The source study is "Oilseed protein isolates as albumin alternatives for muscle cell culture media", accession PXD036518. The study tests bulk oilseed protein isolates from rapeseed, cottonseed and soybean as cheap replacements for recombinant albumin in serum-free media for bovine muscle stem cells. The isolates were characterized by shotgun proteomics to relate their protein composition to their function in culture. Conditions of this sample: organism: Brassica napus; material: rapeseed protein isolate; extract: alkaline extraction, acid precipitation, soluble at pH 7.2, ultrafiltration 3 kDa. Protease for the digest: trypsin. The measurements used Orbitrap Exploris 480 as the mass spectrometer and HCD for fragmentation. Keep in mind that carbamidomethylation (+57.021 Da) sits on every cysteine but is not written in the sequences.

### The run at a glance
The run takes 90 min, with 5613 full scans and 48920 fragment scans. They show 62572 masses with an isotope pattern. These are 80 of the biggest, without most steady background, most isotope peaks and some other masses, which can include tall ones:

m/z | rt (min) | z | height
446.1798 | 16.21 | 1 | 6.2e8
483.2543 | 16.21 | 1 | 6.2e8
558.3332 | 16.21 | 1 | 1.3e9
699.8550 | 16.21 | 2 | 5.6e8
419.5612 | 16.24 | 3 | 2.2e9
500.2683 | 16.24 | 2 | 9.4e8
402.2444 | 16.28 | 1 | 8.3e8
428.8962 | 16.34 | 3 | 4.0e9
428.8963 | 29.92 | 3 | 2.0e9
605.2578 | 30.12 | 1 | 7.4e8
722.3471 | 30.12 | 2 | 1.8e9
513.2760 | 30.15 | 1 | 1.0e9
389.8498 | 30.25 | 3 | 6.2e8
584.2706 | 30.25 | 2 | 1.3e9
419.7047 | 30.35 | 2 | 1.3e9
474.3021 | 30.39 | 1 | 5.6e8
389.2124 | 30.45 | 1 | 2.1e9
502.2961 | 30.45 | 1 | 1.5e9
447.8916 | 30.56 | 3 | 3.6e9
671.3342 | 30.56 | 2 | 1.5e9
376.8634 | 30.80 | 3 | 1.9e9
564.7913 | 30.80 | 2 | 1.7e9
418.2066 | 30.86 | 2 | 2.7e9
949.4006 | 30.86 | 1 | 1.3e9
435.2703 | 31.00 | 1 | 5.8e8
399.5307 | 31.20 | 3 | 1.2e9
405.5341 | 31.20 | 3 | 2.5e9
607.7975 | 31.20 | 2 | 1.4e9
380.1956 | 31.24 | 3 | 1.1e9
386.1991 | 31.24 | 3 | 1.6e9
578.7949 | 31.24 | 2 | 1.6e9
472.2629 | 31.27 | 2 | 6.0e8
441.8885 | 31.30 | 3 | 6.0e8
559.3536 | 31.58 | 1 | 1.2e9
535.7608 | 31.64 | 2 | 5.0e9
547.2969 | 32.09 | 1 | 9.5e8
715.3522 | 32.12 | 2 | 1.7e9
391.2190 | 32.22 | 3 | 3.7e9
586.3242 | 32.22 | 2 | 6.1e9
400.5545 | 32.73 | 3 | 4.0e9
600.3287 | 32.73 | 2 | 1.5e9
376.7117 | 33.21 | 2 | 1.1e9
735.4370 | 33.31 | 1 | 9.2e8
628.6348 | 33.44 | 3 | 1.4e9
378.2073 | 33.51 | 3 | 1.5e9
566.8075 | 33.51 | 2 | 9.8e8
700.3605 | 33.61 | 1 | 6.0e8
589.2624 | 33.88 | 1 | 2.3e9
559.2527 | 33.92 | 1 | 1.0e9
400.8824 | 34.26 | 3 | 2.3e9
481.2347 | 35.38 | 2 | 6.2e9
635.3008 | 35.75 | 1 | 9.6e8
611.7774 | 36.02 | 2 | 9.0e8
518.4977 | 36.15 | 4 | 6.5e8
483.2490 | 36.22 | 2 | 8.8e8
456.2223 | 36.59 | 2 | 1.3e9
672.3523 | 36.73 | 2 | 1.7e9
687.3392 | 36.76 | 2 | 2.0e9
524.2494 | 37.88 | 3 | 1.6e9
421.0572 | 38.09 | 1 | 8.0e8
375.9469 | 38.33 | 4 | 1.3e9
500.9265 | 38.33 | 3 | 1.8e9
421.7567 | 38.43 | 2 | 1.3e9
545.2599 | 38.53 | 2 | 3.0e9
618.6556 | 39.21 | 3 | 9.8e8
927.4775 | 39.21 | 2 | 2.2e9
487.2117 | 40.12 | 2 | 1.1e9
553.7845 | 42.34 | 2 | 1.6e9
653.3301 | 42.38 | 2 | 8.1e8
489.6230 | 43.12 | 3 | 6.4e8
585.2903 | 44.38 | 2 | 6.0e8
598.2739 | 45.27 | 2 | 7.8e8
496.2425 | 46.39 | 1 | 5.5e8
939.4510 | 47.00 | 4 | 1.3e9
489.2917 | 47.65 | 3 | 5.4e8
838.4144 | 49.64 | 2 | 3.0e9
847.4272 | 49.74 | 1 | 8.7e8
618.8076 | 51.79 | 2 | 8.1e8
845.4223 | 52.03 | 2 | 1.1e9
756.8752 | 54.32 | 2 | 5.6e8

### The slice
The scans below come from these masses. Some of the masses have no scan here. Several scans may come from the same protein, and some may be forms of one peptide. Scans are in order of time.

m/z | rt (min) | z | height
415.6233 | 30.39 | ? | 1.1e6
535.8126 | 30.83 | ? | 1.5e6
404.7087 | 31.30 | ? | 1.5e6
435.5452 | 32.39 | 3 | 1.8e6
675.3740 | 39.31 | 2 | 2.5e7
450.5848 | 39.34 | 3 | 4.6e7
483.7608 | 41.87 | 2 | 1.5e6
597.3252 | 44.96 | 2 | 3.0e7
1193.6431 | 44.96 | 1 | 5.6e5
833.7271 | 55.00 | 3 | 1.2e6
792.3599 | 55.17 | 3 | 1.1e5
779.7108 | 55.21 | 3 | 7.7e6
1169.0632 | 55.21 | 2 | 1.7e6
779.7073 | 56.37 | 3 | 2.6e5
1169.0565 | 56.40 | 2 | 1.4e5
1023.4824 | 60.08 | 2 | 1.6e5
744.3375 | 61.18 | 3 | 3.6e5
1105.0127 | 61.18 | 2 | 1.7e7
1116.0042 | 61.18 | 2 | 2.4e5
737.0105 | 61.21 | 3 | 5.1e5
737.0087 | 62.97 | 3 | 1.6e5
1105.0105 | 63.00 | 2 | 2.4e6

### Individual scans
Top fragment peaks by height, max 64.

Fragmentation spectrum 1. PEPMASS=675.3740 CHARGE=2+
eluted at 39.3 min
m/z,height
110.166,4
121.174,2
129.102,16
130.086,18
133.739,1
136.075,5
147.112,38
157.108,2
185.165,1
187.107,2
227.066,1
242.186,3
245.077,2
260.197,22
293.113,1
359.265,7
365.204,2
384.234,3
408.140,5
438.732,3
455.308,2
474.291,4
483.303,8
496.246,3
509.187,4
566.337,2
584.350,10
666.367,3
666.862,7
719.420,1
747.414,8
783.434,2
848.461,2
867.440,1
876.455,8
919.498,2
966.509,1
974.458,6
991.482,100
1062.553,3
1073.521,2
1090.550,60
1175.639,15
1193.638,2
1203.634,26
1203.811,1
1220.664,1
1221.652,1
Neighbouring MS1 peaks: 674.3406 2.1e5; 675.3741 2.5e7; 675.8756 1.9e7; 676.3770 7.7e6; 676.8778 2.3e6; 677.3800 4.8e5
First choice: RVQVTYEDVIK
Certainty: high, 99%
Source protein: Jacalin-type lectin domain-containing protein (HID58_002894, A0ABQ8ENJ6)
Peak labels: y1-H2O = 129.102, y1-NH3 = 130.086, imm. Y = 136.075, y1 = 147.112, internal ED-H2O = 227.066, y2-H2O = 242.186, internal ED = 245.077, y2 = 260.197, internal YE = 293.113, y3 = 359.265, b6-H2O++ = 365.204, b3 = 384.234, internal YED = 408.140, b7++ = 438.732, a4 = 455.308, y4 = 474.291, b4 = 483.303, b8++ = 496.246, internal TYED = 509.187, b5-H2O = 566.337, b5 = 584.350, precursor-H2O++ = 666.367, precursor-NH3++ = 666.862, a6 = 719.420, b6 = 747.414, a7 = 848.461, y7 = 867.440, b7 = 876.455, y8 = 966.509, b8-NH3 = 974.458, b8 = 991.482, a9 = 1062.553, b9-NH3 = 1073.521, b9 = 1090.550, a10 = 1175.639, y10 = 1193.638, b10 = 1203.634

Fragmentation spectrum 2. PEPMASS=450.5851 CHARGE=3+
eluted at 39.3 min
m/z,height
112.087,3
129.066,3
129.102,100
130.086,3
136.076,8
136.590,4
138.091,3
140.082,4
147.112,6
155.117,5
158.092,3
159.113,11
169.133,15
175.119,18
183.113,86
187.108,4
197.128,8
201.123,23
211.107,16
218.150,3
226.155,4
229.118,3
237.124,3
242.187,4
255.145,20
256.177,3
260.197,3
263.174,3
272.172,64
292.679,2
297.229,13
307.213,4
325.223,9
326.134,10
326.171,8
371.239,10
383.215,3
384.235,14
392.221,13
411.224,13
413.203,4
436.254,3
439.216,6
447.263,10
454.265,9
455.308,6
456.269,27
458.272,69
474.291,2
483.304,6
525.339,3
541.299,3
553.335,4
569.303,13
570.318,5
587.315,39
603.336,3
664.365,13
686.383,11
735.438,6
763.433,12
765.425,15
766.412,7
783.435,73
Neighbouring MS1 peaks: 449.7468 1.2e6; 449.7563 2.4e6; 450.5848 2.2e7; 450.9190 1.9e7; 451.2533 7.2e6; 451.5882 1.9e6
The same neutral mass as scan 1, at another charge and at about the same time. Shared peaks include that scan's b3, b4, y1, y2 and y4.
First choice: RVQVTYEDVIK
Certainty: fairly high, 90%
Source protein: Jacalin-type lectin domain-containing protein (HID58_002894, A0ABQ8ENJ6)
Peak labels: imm. R-NH3 = 112.087, y1-H2O = 129.102, y1-NH3 = 130.086, imm. Y = 136.076, y1 = 147.112, y2-H2O = 242.187, b2 = 256.177, y2 = 260.197, b5++ = 292.679, b3 = 384.235, a4 = 455.308, y4 = 474.291, b4 = 483.304, y5 = 603.336

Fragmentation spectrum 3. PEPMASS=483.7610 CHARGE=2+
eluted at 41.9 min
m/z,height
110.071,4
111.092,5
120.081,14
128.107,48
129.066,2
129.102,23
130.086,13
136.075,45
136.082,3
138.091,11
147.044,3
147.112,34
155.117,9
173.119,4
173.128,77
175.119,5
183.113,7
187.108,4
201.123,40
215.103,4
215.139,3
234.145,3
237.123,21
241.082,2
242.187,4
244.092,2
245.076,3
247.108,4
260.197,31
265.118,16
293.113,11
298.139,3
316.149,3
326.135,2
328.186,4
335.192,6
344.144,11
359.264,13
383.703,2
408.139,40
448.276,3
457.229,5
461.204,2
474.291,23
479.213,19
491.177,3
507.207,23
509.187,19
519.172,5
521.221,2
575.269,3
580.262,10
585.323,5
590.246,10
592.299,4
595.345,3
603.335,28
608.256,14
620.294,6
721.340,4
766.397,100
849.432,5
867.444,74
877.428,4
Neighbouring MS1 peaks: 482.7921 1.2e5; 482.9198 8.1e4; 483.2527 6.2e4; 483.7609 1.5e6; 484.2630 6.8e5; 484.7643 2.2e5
Relative to scan 1, the neutral mass is about 383.23 Da lighter. Shared peaks include that scan's y1, y2, y3, y4 and y7. Shifted by that mass: scan 1's b5 to 201.123 (b2 here), b8 to 608.256 (b5 here).
First choice: VTYEDVIK
Certainty: high, 99%
Source protein: Jacalin-type lectin domain-containing protein (HID58_002894, A0ABQ8ENJ6)
Peak labels: y1-H2O = 129.102, y1-NH3 = 130.086, imm. Y = 136.075, y1 = 147.112, a2 = 173.128, b2-H2O = 183.113, internal DV-CO = 187.108, b2 = 201.123, internal DV = 215.103, internal TY-CO = 237.123, y2-H2O = 242.187, internal ED = 245.076, internal TY-H2O = 247.108, y2 = 260.197, internal TY = 265.118, internal YE = 293.113, internal EDV-H2O = 326.135, internal DVI = 328.186, internal EDV = 344.144, y3 = 359.264, y6++ = 383.703, internal YED = 408.139, internal EDVI = 457.229, y4 = 474.291, internal YEDV = 507.207, internal TYED = 509.187, a5 = 580.262, y5-H2O = 585.323, b5-H2O = 590.246, y5 = 603.335, b5 = 608.256, y6 = 766.397, y7-H2O = 849.432, y7 = 867.444

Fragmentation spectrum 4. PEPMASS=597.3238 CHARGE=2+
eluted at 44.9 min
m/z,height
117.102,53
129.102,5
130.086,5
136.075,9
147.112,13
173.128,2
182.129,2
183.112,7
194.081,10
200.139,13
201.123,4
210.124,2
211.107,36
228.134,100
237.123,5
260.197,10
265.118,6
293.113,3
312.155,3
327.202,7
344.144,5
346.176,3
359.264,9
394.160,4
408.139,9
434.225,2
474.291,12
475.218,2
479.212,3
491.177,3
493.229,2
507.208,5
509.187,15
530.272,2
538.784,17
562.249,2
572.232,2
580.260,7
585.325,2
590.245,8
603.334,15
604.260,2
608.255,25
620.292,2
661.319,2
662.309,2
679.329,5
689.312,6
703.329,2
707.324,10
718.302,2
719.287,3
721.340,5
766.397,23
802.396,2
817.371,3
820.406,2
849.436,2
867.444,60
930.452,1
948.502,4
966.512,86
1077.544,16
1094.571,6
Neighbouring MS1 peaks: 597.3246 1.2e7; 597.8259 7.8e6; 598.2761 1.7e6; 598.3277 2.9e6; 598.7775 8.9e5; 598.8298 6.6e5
Compared with scan 1, the neutral mass is about 156.10 Da lighter. Shared peaks include scan 1's y1, y2, y3, y4, y7 and y8. Moved by the same mass: that scan's b3 to 228.134 (b2 here), b4 to 327.202 (b3 here).
First choice: VQVTYEDVIK
Certainty: high, 99%
Source protein: Jacalin-type lectin domain-containing protein (HID58_002894, A0ABQ8ENJ6)
Peak labels: y1-H2O = 129.102, y1-NH3 = 130.086, imm. Y = 136.075, y1 = 147.112, internal VT-CO = 173.128, internal VT-H2O = 183.112, a2 = 200.139, internal VT = 201.123, b2-H2O = 210.124, b2-NH3 = 211.107, b2 = 228.134, internal TY-CO = 237.123, y2 = 260.197, internal TY = 265.118, internal YE = 293.113, b3 = 327.202, internal EDV = 344.144, y3 = 359.264, internal TYE = 394.160, internal YED = 408.139, y7++ = 434.225, y4 = 474.291, internal VTYE = 493.229, internal YEDV = 507.208, internal TYED = 509.187, y9-H2O++ = 538.784, y5-H2O = 585.325, y5 = 603.334, b6-NH3 = 703.329, y6 = 766.397, b7-H2O = 817.371, y7-H2O = 849.436, y7 = 867.444, y8-H2O = 948.502, y8 = 966.512, y9-NH3 = 1077.544, y9 = 1094.571

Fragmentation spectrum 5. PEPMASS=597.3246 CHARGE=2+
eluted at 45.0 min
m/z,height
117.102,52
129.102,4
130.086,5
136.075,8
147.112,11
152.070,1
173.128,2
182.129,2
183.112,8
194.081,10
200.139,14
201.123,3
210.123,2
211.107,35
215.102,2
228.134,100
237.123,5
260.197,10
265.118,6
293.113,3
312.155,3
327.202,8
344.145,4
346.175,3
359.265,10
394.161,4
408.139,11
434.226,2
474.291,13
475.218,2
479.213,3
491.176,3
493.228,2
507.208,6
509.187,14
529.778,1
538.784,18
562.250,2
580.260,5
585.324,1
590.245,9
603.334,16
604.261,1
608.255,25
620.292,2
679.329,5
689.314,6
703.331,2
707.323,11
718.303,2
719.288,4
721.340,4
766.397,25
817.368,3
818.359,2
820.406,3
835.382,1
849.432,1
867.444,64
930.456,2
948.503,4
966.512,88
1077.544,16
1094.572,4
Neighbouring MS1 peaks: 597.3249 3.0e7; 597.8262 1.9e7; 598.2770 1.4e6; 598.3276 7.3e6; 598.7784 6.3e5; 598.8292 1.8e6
Same precursor as scan 4 and at about the same time. Shared peaks include that scan's y3, y4, y5, y6, y7, y7++, y8 and y9.
First choice: VQVTYEDVIK
Certainty: high, 99%
Source protein: Jacalin-type lectin domain-containing protein (HID58_002894, A0ABQ8ENJ6)
Peak labels: y1-H2O = 129.102, y1-NH3 = 130.086, imm. Y = 136.075, y1 = 147.112, internal VT-CO = 173.128, internal VT-H2O = 183.112, a2 = 200.139, internal VT = 201.123, b2-H2O = 210.123, b2-NH3 = 211.107, internal DV = 215.102, b2 = 228.134, internal TY-CO = 237.123, y2 = 260.197, internal TY = 265.118, internal YE = 293.113, b3 = 327.202, internal EDV = 344.145, y3 = 359.265, internal TYE = 394.161, internal YED = 408.139, y7++ = 434.226, y4 = 474.291, internal VTYE = 493.228, internal YEDV = 507.208, internal TYED = 509.187, y9-H2O++ = 538.784, y5-H2O = 585.324, y5 = 603.334, b6-NH3 = 703.331, y6 = 766.397, b7-H2O = 817.368, b7-NH3 = 818.359, b7 = 835.382, y7-H2O = 849.432, y7 = 867.444, y8-H2O = 948.503, y8 = 966.512, y9-NH3 = 1077.544, y9 = 1094.572

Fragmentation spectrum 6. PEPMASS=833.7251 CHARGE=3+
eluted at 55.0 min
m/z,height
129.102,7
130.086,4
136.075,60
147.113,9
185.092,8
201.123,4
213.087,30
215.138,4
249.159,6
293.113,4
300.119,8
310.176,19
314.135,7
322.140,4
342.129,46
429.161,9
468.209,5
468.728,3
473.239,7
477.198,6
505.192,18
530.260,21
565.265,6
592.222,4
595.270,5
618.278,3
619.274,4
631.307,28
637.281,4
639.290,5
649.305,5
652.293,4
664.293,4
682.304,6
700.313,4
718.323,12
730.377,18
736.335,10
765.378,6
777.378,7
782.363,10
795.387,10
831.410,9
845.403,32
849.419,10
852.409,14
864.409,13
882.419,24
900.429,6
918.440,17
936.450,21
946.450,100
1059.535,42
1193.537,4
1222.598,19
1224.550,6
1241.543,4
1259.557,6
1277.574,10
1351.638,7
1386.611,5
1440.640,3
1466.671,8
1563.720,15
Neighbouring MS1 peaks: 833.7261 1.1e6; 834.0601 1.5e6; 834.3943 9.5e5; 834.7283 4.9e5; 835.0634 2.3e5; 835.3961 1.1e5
First choice: K[+162.0528]SDGVSLSPDEYITDVTGYYK
Certainty: low, 55%
Source protein: Jacalin-type lectin domain-containing protein (HID58_002894, A0ABQ8ENJ6), if the peptide is right
Peak labels: y1-H2O = 129.102, y1-NH3 = 130.086, imm. Y = 136.075, y1 = 147.113, internal SP = 185.092, internal SL = 201.123, internal PD = 213.087, internal IT = 215.138, internal EY = 293.113, internal SPD = 300.119, y2 = 310.176, internal TGY = 322.140, internal PDE = 342.129, internal SPDE = 429.161, b8++ = 468.728, y3 = 473.239, internal PDEY = 505.192, y4 = 530.260, internal PDEYI = 618.278, y5 = 631.307, b11++ = 639.290, b5 = 649.305, b6-H2O = 718.323, y6 = 730.377, b6 = 736.335, y13++ = 782.363, b7-H2O = 831.410, y7 = 845.403, b7 = 849.419, y15++ = 882.419, b8-H2O = 918.440, b8 = 936.450, y8 = 946.450, y9 = 1059.535, y10 = 1222.598, b11-H2O = 1259.557, b11 = 1277.574, y11 = 1351.638, b12 = 1440.640, y12 = 1466.671, y13 = 1563.720

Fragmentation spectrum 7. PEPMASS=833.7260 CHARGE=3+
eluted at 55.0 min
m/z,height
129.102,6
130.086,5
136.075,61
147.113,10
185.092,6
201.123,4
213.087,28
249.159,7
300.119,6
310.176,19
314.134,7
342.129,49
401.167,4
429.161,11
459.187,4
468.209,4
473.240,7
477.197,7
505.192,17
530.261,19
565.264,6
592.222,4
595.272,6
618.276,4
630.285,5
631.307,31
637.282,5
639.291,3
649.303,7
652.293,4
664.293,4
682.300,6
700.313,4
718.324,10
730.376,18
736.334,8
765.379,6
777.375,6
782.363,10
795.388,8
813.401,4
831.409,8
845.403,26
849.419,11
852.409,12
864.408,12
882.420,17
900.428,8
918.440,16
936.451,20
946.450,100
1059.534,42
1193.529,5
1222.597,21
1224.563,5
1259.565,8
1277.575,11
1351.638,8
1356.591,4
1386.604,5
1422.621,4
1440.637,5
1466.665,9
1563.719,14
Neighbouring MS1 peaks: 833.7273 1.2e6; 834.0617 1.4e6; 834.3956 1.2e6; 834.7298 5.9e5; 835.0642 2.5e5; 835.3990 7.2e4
First choice: K[+162.0528]SDGVSLSPDEYITDVTGYYK
Certainty: low, 45%
Source protein: Jacalin-type lectin domain-containing protein (HID58_002894, A0ABQ8ENJ6), if the peptide is right
Peak labels: y1-H2O = 129.102, y1-NH3 = 130.086, imm. Y = 136.075, y1 = 147.113, internal SP = 185.092, internal SL = 201.123, internal PD = 213.087, internal SPD = 300.119, y2 = 310.176, internal PDE = 342.129, internal SPDE = 429.161, y3 = 473.240, internal PDEY = 505.192, y4 = 530.261, internal PDEYI = 618.276, b11-H2O++ = 630.285, y5 = 631.307, b11++ = 639.291, b5 = 649.303, b6-H2O = 718.324, y6 = 730.376, b6 = 736.334, y13++ = 782.363, b7-H2O = 831.409, y7 = 845.403, b7 = 849.419, y15++ = 882.420, b8-H2O = 918.440, b8 = 936.451, y8 = 946.450, y9 = 1059.534, y10 = 1222.597, b11-H2O = 1259.565, b11 = 1277.575, y11 = 1351.638, b12-H2O = 1422.621, b12 = 1440.637, y12 = 1466.665, y13 = 1563.719

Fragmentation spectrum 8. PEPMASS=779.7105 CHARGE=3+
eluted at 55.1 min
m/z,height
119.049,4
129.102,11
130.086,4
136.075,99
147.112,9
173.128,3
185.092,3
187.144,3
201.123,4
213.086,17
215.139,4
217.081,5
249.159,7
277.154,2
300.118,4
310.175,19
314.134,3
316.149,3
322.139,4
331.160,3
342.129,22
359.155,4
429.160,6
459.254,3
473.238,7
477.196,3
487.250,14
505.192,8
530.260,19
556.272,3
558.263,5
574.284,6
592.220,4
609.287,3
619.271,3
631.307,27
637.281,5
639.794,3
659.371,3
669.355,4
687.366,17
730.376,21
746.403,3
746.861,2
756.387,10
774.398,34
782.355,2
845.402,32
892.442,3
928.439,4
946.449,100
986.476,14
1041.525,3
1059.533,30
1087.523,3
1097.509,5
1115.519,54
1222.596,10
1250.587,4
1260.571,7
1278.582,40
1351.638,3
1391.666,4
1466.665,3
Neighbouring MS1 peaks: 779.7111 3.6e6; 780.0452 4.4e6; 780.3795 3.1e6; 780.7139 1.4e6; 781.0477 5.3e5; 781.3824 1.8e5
First choice: KSDGVSLSPDEYITDVTGYYK
Certainty: high, 99%
Source protein: Jacalin-type lectin domain-containing protein (HID58_002894, A0ABQ8ENJ6)
Peak labels: y1-H2O = 129.102, y1-NH3 = 130.086, imm. Y = 136.075, y1 = 147.112, internal SL-CO = 173.128, internal SP = 185.092, internal IT-CO = 187.144, internal SL = 201.123, internal PD = 213.086, internal IT = 215.139, internal TD = 217.081, internal YI-CO = 249.159, internal YI = 277.154, internal SPD = 300.118, y2 = 310.175, b3-NH3 = 314.134, internal TDV = 316.149, internal TGY = 322.139, b3 = 331.160, internal PDE = 342.129, internal SDGV = 359.155, internal SPDE = 429.160, a5 = 459.254, y3 = 473.238, b5 = 487.250, internal PDEY = 505.192, y4 = 530.260, b6-H2O = 556.272, b11++ = 558.263, b6 = 574.284, y5 = 631.307, b12++ = 639.794, a7 = 659.371, b7-H2O = 669.355, b7 = 687.366, y6 = 730.376, a8 = 746.403, b14++ = 746.861, b8-H2O = 756.387, b8 = 774.398, y13++ = 782.355, y7 = 845.402, y8-H2O = 928.439, y8 = 946.449, b10 = 986.476, y9-H2O = 1041.525, y9 = 1059.533, a11 = 1087.523, b11-H2O = 1097.509, b11 = 1115.519, y10 = 1222.596, a12 = 1250.587, b12-H2O = 1260.571, b12 = 1278.582, y11 = 1351.638, b13 = 1391.666, y12 = 1466.665

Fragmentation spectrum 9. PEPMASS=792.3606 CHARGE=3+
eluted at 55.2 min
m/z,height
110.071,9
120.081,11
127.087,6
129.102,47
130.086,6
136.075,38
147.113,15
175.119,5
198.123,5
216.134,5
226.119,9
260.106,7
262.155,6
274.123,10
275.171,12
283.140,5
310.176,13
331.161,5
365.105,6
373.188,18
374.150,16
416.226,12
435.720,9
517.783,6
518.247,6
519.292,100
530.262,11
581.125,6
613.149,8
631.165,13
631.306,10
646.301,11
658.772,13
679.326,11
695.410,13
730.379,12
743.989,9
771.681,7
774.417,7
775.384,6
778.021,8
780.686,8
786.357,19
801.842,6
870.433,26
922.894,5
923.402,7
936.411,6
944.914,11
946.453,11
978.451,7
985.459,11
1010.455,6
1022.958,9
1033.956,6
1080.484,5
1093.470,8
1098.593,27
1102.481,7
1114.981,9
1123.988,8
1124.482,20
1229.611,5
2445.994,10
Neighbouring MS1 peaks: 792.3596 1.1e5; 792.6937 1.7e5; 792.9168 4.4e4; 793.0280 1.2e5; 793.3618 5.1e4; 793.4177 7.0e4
Relative to scan 8, the neutral mass is about 37.95 Da heavier. Recurring here: scan 8's b3, y1, y2, y4, y5, y6 and y8. Shifted by that mass, divided by the ion's charge: scan 8's b12++ to 658.772.
First choice: KSDGVSLSPDEYITDVTGYYK plus a potassium ion in place of a proton (+37.956 Da), site not determined
Certainty: fairly high, 90%
Source protein: Jacalin-type lectin domain-containing protein (HID58_002894, A0ABQ8ENJ6)
Peak labels: y1-H2O = 129.102, y1-NH3 = 130.086, imm. Y = 136.075, y1 = 147.113, b2-H2O = 198.123, b2 = 216.134, y2 = 310.176, b3 = 331.161, y4 = 530.262, y5 = 631.306, b12++ = 658.772, y6 = 730.379, precursor-H2O+++ = 786.357, b17++ = 923.402, y16-NH3++ = 936.411, y16++ = 944.914, y8 = 946.453, y18++ = 1022.958, y19++ = 1080.484, b20++ = 1114.981, y20++ = 1123.988, y20++ isotope = 1124.482

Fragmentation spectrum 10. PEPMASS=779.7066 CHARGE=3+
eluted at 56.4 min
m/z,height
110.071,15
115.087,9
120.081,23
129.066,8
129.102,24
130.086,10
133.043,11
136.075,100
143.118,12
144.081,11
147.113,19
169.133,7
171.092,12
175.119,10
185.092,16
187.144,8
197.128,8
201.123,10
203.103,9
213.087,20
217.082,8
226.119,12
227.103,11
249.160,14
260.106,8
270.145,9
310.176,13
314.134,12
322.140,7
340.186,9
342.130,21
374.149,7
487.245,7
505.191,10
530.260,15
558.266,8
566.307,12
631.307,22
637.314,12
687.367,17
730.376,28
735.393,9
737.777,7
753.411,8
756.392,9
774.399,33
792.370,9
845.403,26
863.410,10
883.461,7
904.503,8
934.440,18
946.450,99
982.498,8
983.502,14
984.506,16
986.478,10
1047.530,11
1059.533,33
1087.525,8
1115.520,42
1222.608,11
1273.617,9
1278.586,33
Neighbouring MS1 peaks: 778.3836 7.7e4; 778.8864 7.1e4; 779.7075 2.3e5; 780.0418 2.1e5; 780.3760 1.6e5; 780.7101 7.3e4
The same precursor as scan 8. The peaks in common include scan 8's y2, y4, y5, y6, y7, y8, y9 and y10.
First choice: KSDGVSLSPDEYITDVTGYYK
Certainty: high, 99%
Source protein: Jacalin-type lectin domain-containing protein (HID58_002894, A0ABQ8ENJ6)
Peak labels: y1-H2O = 129.102, y1-NH3 = 130.086, imm. Y = 136.075, y1 = 147.113, internal SP = 185.092, internal SL = 201.123, internal PD = 213.087, internal TD = 217.082, y2 = 310.176, b3-NH3 = 314.134, internal TGY = 322.140, internal PDE = 342.130, internal PDEY = 505.191, y4 = 530.260, b11++ = 558.266, y5 = 631.307, b7 = 687.367, y6 = 730.376, b8-H2O = 756.392, b8 = 774.399, y7 = 845.403, y8 = 946.450, b10 = 986.478, y9 = 1059.533, a11 = 1087.525, b11 = 1115.520, y10 = 1222.608, b12 = 1278.586

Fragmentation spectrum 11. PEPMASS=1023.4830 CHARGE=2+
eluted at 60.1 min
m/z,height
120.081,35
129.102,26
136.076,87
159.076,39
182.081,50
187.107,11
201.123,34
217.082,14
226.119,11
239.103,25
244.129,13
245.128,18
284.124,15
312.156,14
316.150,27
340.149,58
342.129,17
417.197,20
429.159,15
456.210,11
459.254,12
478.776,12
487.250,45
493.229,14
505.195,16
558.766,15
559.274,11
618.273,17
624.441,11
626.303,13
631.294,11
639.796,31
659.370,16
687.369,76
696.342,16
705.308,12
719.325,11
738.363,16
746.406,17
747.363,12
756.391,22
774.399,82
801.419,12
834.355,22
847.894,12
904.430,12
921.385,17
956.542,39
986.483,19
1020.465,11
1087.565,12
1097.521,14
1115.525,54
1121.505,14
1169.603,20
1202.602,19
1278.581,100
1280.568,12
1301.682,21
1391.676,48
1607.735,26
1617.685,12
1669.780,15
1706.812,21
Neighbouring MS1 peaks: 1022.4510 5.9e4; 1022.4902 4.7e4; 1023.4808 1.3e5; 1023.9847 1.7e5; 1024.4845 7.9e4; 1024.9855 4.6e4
Compared with scan 10, this peptide measures about 291.15 Da lighter. Shared peaks include that scan's b7, b8, b10, b11 and b12.
First choice: KSDGVSLSPDEYITDVTGY
Certainty: high, 99%
Source protein: Jacalin-type lectin domain-containing protein (HID58_002894, A0ABQ8ENJ6)
Peak labels: imm. Y = 136.076, internal TG = 159.076, y1 = 182.081, internal VS = 187.107, internal SL = 201.123, internal TD = 217.082, internal GVS-H2O = 226.119, y2 = 239.103, internal GVS = 244.129, internal TDV = 316.150, y3 = 340.149, internal PDE = 342.129, internal TDVT = 417.197, internal SPDE = 429.159, a5 = 459.254, b5 = 487.250, internal YITD = 493.229, internal PDEY = 505.195, internal PDEYI = 618.273, b12-NH3++ = 631.294, b12++ = 639.796, a7 = 659.370, b7 = 687.369, b13++ = 696.342, internal PDEYIT = 719.325, b14-NH3++ = 738.363, a8 = 746.406, b8-H2O = 756.391, b8 = 774.399, b17++ = 904.430, b10 = 986.483, b11-H2O = 1097.521, b11 = 1115.525, b12 = 1278.581, b13 = 1391.676, b15 = 1607.735, b16 = 1706.812

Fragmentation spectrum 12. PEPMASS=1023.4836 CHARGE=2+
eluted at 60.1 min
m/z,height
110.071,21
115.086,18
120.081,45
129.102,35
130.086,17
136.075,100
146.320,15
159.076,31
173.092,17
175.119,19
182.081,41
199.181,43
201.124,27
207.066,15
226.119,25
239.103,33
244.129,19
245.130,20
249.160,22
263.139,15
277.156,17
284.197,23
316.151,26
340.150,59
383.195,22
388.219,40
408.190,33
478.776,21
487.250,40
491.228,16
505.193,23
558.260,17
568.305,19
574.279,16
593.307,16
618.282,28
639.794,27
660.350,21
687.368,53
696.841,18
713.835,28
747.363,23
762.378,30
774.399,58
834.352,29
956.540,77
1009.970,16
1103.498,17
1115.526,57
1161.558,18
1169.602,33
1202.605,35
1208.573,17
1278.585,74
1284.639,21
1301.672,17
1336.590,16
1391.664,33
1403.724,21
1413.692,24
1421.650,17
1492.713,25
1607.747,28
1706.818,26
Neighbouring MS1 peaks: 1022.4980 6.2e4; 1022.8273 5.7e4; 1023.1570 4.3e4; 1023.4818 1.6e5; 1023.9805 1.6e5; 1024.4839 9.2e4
The same precursor as scan 11 and at about the same time. Shared peaks include that scan's b12, b12++, b13, b15, b16, y1, y2 and y3.
First choice: KSDGVSLSPDEYITDVTGY
Certainty: high, 99%
Source protein: Jacalin-type lectin domain-containing protein (HID58_002894, A0ABQ8ENJ6)
Peak labels: imm. Y = 136.075, y1 = 182.081, internal GVS-H2O = 226.119, y2 = 239.103, internal GVS = 244.129, internal TDV = 316.151, y3 = 340.150, b5 = 487.250, internal PDEY = 505.193, b11++ = 558.260, b6 = 574.279, b12++ = 639.794, b7 = 687.368, b8 = 774.399, b11 = 1115.526, b12 = 1278.585, b13 = 1391.664, b14 = 1492.713, b15 = 1607.747, b16 = 1706.818

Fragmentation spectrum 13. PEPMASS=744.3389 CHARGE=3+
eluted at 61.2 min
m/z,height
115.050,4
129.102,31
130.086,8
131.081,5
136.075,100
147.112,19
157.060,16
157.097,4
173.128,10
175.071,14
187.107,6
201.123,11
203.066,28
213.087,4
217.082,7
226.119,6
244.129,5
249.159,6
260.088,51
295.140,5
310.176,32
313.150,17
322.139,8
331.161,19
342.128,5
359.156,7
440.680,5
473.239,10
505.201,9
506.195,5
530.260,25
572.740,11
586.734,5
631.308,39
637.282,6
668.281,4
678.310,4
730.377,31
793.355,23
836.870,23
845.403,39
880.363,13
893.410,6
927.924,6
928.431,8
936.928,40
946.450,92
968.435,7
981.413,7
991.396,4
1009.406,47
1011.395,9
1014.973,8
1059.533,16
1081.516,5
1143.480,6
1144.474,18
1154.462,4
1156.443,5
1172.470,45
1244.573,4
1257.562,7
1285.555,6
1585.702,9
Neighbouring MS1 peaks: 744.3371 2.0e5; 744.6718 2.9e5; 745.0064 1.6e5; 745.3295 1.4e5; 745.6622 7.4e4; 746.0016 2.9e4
Compared with scan 10, this peptide measures about 106.10 Da lighter. The peaks in common include that scan's y1, y2, y4, y5, y6, y7, y8 and y9. Moved by the same mass: scan 10's b11 to 1009.406 (b10 here), b12 to 1172.470 (b11 here).
First choice: SDGVSLSPDEYITDVTGYYK + a sodium ion in place of a proton (+21.982 Da) (site open)
Certainty: fairly high, 90%
Source protein: Jacalin-type lectin domain-containing protein (HID58_002894, A0ABQ8ENJ6)
Peak labels: y1-H2O = 129.102, y1-NH3 = 130.086, imm. Y = 136.075, y1 = 147.112, internal GV = 157.097, internal SL-CO = 173.128, a2 = 175.071, internal VS = 187.107, internal SL = 201.123, b2 = 203.066, internal PD = 213.087, internal TD = 217.082, internal GVS-H2O = 226.119, internal GVS = 244.129, b3 = 260.088, y2 = 310.176, internal TGY = 322.139, a4 = 331.161, b4 = 359.156, y3 = 473.239, y4 = 530.260, y5 = 631.308, y11-H2O++ = 678.310, y6 = 730.377, y13++ = 793.355, y14++ = 836.870, y7 = 845.403, y15++ = 893.410, y16-H2O++ = 927.924, y8-H2O = 928.431, y16++ = 936.928, y8 = 946.450, a10 = 981.413, b10-H2O = 991.396, b10 = 1009.406, y18++ = 1014.973, y9 = 1059.533, a11 = 1144.474, b11-H2O = 1154.462, b11 = 1172.470, a12 = 1257.562, b12 = 1285.555, y13 = 1585.702

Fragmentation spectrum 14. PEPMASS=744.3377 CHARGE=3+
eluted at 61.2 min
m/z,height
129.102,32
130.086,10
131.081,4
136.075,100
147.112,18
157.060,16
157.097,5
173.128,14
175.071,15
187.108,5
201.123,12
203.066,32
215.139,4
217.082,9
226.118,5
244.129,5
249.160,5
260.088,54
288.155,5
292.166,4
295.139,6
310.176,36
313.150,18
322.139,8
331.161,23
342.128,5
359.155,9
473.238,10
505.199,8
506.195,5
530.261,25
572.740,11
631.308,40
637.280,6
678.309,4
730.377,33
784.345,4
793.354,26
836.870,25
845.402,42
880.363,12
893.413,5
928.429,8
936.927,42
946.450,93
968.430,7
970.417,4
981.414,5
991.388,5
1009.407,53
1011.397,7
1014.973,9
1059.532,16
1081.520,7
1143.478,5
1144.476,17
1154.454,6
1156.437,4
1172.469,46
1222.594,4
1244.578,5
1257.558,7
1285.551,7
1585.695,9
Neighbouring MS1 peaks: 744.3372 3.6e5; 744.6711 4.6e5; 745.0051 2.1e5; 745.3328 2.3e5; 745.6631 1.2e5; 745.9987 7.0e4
Same precursor as scan 13 and at about the same time. A modification may sit on another residue here, which would move the fragments between the two sites. Recurring here: scan 13's y8, y9, y13, y13++, y14++, y15++, y16++ and y18++.
First choice: SDGVSLSPDEYITDVTGYYK plus a sodium ion in place of a proton (+21.982 Da), site not determined
Certainty: fairly high, 90%
Source protein: Jacalin-type lectin domain-containing protein (HID58_002894, A0ABQ8ENJ6)
Peak labels: y1-H2O = 129.102, y1-NH3 = 130.086, imm. Y = 136.075, y1 = 147.112, internal GV = 157.097, internal SL-CO = 173.128, a2 = 175.071, internal VS = 187.108, internal SL = 201.123, b2 = 203.066, internal IT = 215.139, internal TD = 217.082, internal GVS-H2O = 226.118, internal GVS = 244.129, b3 = 260.088, internal SLS = 288.155, y2-H2O = 292.166, y2 = 310.176, internal TGY = 322.139, a4 = 331.161, b4 = 359.155, y3 = 473.238, y4 = 530.261, y5 = 631.308, y6 = 730.377, y13-H2O++ = 784.345, y13++ = 793.354, y14++ = 836.870, y7 = 845.402, b9 = 880.363, y15++ = 893.413, y16++ = 936.927, y8 = 946.450, a10 = 981.414, b10-H2O = 991.388, b10 = 1009.407, y18++ = 1014.973, y9 = 1059.532, a11 = 1144.476, b11-H2O = 1154.454, b11 = 1172.469, y10 = 1222.594, a12 = 1257.558, b12 = 1285.551, y13 = 1585.695

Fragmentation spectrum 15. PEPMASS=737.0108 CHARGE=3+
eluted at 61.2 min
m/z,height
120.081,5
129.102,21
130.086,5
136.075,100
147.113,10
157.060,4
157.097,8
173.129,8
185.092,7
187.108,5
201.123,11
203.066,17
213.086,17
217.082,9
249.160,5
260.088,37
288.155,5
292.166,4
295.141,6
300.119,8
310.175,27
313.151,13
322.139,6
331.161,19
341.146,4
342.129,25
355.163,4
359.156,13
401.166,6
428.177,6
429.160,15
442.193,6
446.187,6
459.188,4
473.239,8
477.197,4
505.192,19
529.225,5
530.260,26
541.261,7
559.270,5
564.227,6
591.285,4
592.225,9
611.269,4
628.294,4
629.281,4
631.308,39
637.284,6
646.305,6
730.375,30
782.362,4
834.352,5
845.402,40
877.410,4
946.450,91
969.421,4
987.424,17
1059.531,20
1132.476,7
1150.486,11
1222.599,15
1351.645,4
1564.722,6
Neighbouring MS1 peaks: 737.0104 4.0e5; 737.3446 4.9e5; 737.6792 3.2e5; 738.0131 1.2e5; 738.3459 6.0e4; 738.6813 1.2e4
Compared with scan 14, this peptide measures about 21.98 Da lighter. Recurring here: scan 14's y3, y4, y5, y6, y7, y8, y9 and y10. Moved by the same mass, divided by the ion's charge: that scan's b10 to 987.424, b11 to 1150.486, y13++ to 782.362.
First choice: SDGVSLSPDEYITDVTGYYK
Certainty: high, 99%
Source protein: Jacalin-type lectin domain-containing protein (HID58_002894, A0ABQ8ENJ6)
Peak labels: y1-H2O = 129.102, y1-NH3 = 130.086, imm. Y = 136.075, y1 = 147.113, internal GV = 157.097, internal SL-CO = 173.129, internal SP = 185.092, internal VS = 187.108, internal SL = 201.123, b2 = 203.066, internal PD = 213.086, internal TD = 217.082, b3 = 260.088, internal SLS = 288.155, y2-H2O = 292.166, internal SPD = 300.119, y2 = 310.175, internal TGY = 322.139, a4 = 331.161, b4-H2O = 341.146, internal PDE = 342.129, b4 = 359.156, b5-H2O = 428.177, internal SPDE = 429.160, b5 = 446.187, y3 = 473.239, internal PDEY = 505.192, y4 = 530.260, b6-H2O = 541.261, b6 = 559.270, b7-H2O = 628.294, y5 = 631.308, b7 = 646.305, y6 = 730.375, y13++ = 782.362, y7 = 845.402, y8 = 946.450, b10-H2O = 969.421, b10 = 987.424, y9 = 1059.531, b11-H2O = 1132.476, b11 = 1150.486, y10 = 1222.599, y11 = 1351.645

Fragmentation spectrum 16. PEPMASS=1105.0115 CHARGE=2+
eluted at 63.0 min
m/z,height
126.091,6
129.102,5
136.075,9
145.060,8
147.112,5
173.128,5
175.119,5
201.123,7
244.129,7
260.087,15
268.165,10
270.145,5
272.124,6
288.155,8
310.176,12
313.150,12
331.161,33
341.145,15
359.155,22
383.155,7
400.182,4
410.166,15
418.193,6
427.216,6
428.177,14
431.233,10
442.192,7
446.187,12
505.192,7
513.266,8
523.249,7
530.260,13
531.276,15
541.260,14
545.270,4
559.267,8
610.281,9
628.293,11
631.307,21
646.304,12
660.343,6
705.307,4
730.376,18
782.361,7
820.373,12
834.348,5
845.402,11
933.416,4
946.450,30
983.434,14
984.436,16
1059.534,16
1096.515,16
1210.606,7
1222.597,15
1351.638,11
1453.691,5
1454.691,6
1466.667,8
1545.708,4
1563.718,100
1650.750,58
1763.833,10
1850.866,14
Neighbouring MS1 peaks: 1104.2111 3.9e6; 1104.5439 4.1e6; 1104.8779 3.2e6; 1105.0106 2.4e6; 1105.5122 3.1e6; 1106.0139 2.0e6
Same neutral mass as scan 15, at another charge, but 2 min later. Recurring here: that scan's y5, y6, y7, y8, y9, y10, y11 and y13++.
First choice: SDGVSLSPDEYITDVTGYYK
Certainty: high, 99%
Source protein: Jacalin-type lectin domain-containing protein (HID58_002894, A0ABQ8ENJ6)
Peak labels: y1-H2O = 129.102, imm. Y = 136.075, y1 = 147.112, internal SL-CO = 173.128, internal SL = 201.123, internal GVS = 244.129, b3 = 260.087, internal SLS-H2O = 270.145, internal DGV = 272.124, internal SLS = 288.155, y2 = 310.176, a4 = 331.161, b4-H2O = 341.145, b4 = 359.155, a5 = 418.193, b5-H2O = 428.177, b5 = 446.187, internal PDEY = 505.192, y4 = 530.260, a6 = 531.276, b6-H2O = 541.260, b6 = 559.267, b7-H2O = 628.293, y5 = 631.307, b7 = 646.304, y6 = 730.376, y13++ = 782.361, y7 = 845.402, y8 = 946.450, y9 = 1059.534, y10 = 1222.597, y11 = 1351.638, y12 = 1466.667, y13-H2O = 1545.708, y13 = 1563.718, y14 = 1650.750, y15 = 1763.833, y16 = 1850.866

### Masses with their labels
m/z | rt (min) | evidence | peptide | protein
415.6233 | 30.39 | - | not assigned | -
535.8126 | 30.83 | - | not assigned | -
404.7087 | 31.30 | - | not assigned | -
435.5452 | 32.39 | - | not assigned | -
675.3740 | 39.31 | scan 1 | RVQVTYEDVIK | Jacalin-type lectin domain-containing protein (A0ABQ8ENJ6)
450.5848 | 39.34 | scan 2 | RVQVTYEDVIK | Jacalin-type lectin domain-containing protein (A0ABQ8ENJ6)
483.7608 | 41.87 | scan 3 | VTYEDVIK | Jacalin-type lectin domain-containing protein (A0ABQ8ENJ6)
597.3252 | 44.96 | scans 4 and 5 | VQVTYEDVIK | Jacalin-type lectin domain-containing protein (A0ABQ8ENJ6)
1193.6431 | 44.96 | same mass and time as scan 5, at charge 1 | VQVTYEDVIK | Jacalin-type lectin domain-containing protein (A0ABQ8ENJ6)
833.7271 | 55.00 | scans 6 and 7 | K[+162.0528]SDGVSLSPDEYITDVTGYYK (uncertain) | Jacalin-type lectin domain-containing protein (A0ABQ8ENJ6), if the peptide is right
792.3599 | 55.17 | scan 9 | KSDGVSLSPDEYITDVTGYYK, carrying a potassium ion in place of a proton (+37.956 Da) at an undetermined site | Jacalin-type lectin domain-containing protein (A0ABQ8ENJ6)
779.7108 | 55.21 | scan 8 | KSDGVSLSPDEYITDVTGYYK | Jacalin-type lectin domain-containing protein (A0ABQ8ENJ6)
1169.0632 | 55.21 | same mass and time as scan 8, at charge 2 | KSDGVSLSPDEYITDVTGYYK | Jacalin-type lectin domain-containing protein (A0ABQ8ENJ6)
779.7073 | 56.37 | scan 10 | KSDGVSLSPDEYITDVTGYYK | Jacalin-type lectin domain-containing protein (A0ABQ8ENJ6)
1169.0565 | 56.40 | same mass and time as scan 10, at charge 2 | KSDGVSLSPDEYITDVTGYYK | Jacalin-type lectin domain-containing protein (A0ABQ8ENJ6)
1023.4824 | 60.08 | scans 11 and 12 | KSDGVSLSPDEYITDVTGY | Jacalin-type lectin domain-containing protein (A0ABQ8ENJ6)
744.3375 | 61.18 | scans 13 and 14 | SDGVSLSPDEYITDVTGYYK + a sodium ion in place of a proton (+21.982 Da) (site open) | Jacalin-type lectin domain-containing protein (A0ABQ8ENJ6)
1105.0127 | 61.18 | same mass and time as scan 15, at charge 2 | SDGVSLSPDEYITDVTGYYK | Jacalin-type lectin domain-containing protein (A0ABQ8ENJ6)
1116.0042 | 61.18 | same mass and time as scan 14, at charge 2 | SDGVSLSPDEYITDVTGYYK plus a sodium ion in place of a proton (+21.982 Da), site not determined | Jacalin-type lectin domain-containing protein (A0ABQ8ENJ6)
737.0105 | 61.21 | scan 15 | SDGVSLSPDEYITDVTGYYK | Jacalin-type lectin domain-containing protein (A0ABQ8ENJ6)
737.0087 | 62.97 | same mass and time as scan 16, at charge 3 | SDGVSLSPDEYITDVTGYYK | Jacalin-type lectin domain-containing protein (A0ABQ8ENJ6)
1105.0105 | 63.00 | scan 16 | SDGVSLSPDEYITDVTGYYK | Jacalin-type lectin domain-containing protein (A0ABQ8ENJ6)

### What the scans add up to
- Scans 1, 2, 3, 4, 5, 8, 9, 10, 11, 12, 13, 14, 15 and 16: 6 peptides of Jacalin-type lectin domain-containing protein (HID58_002894, A0ABQ8ENJ6). These scans cover residues 18-28 and 49-69 of its 460 residues. Scans 6 and 7 may belong here too.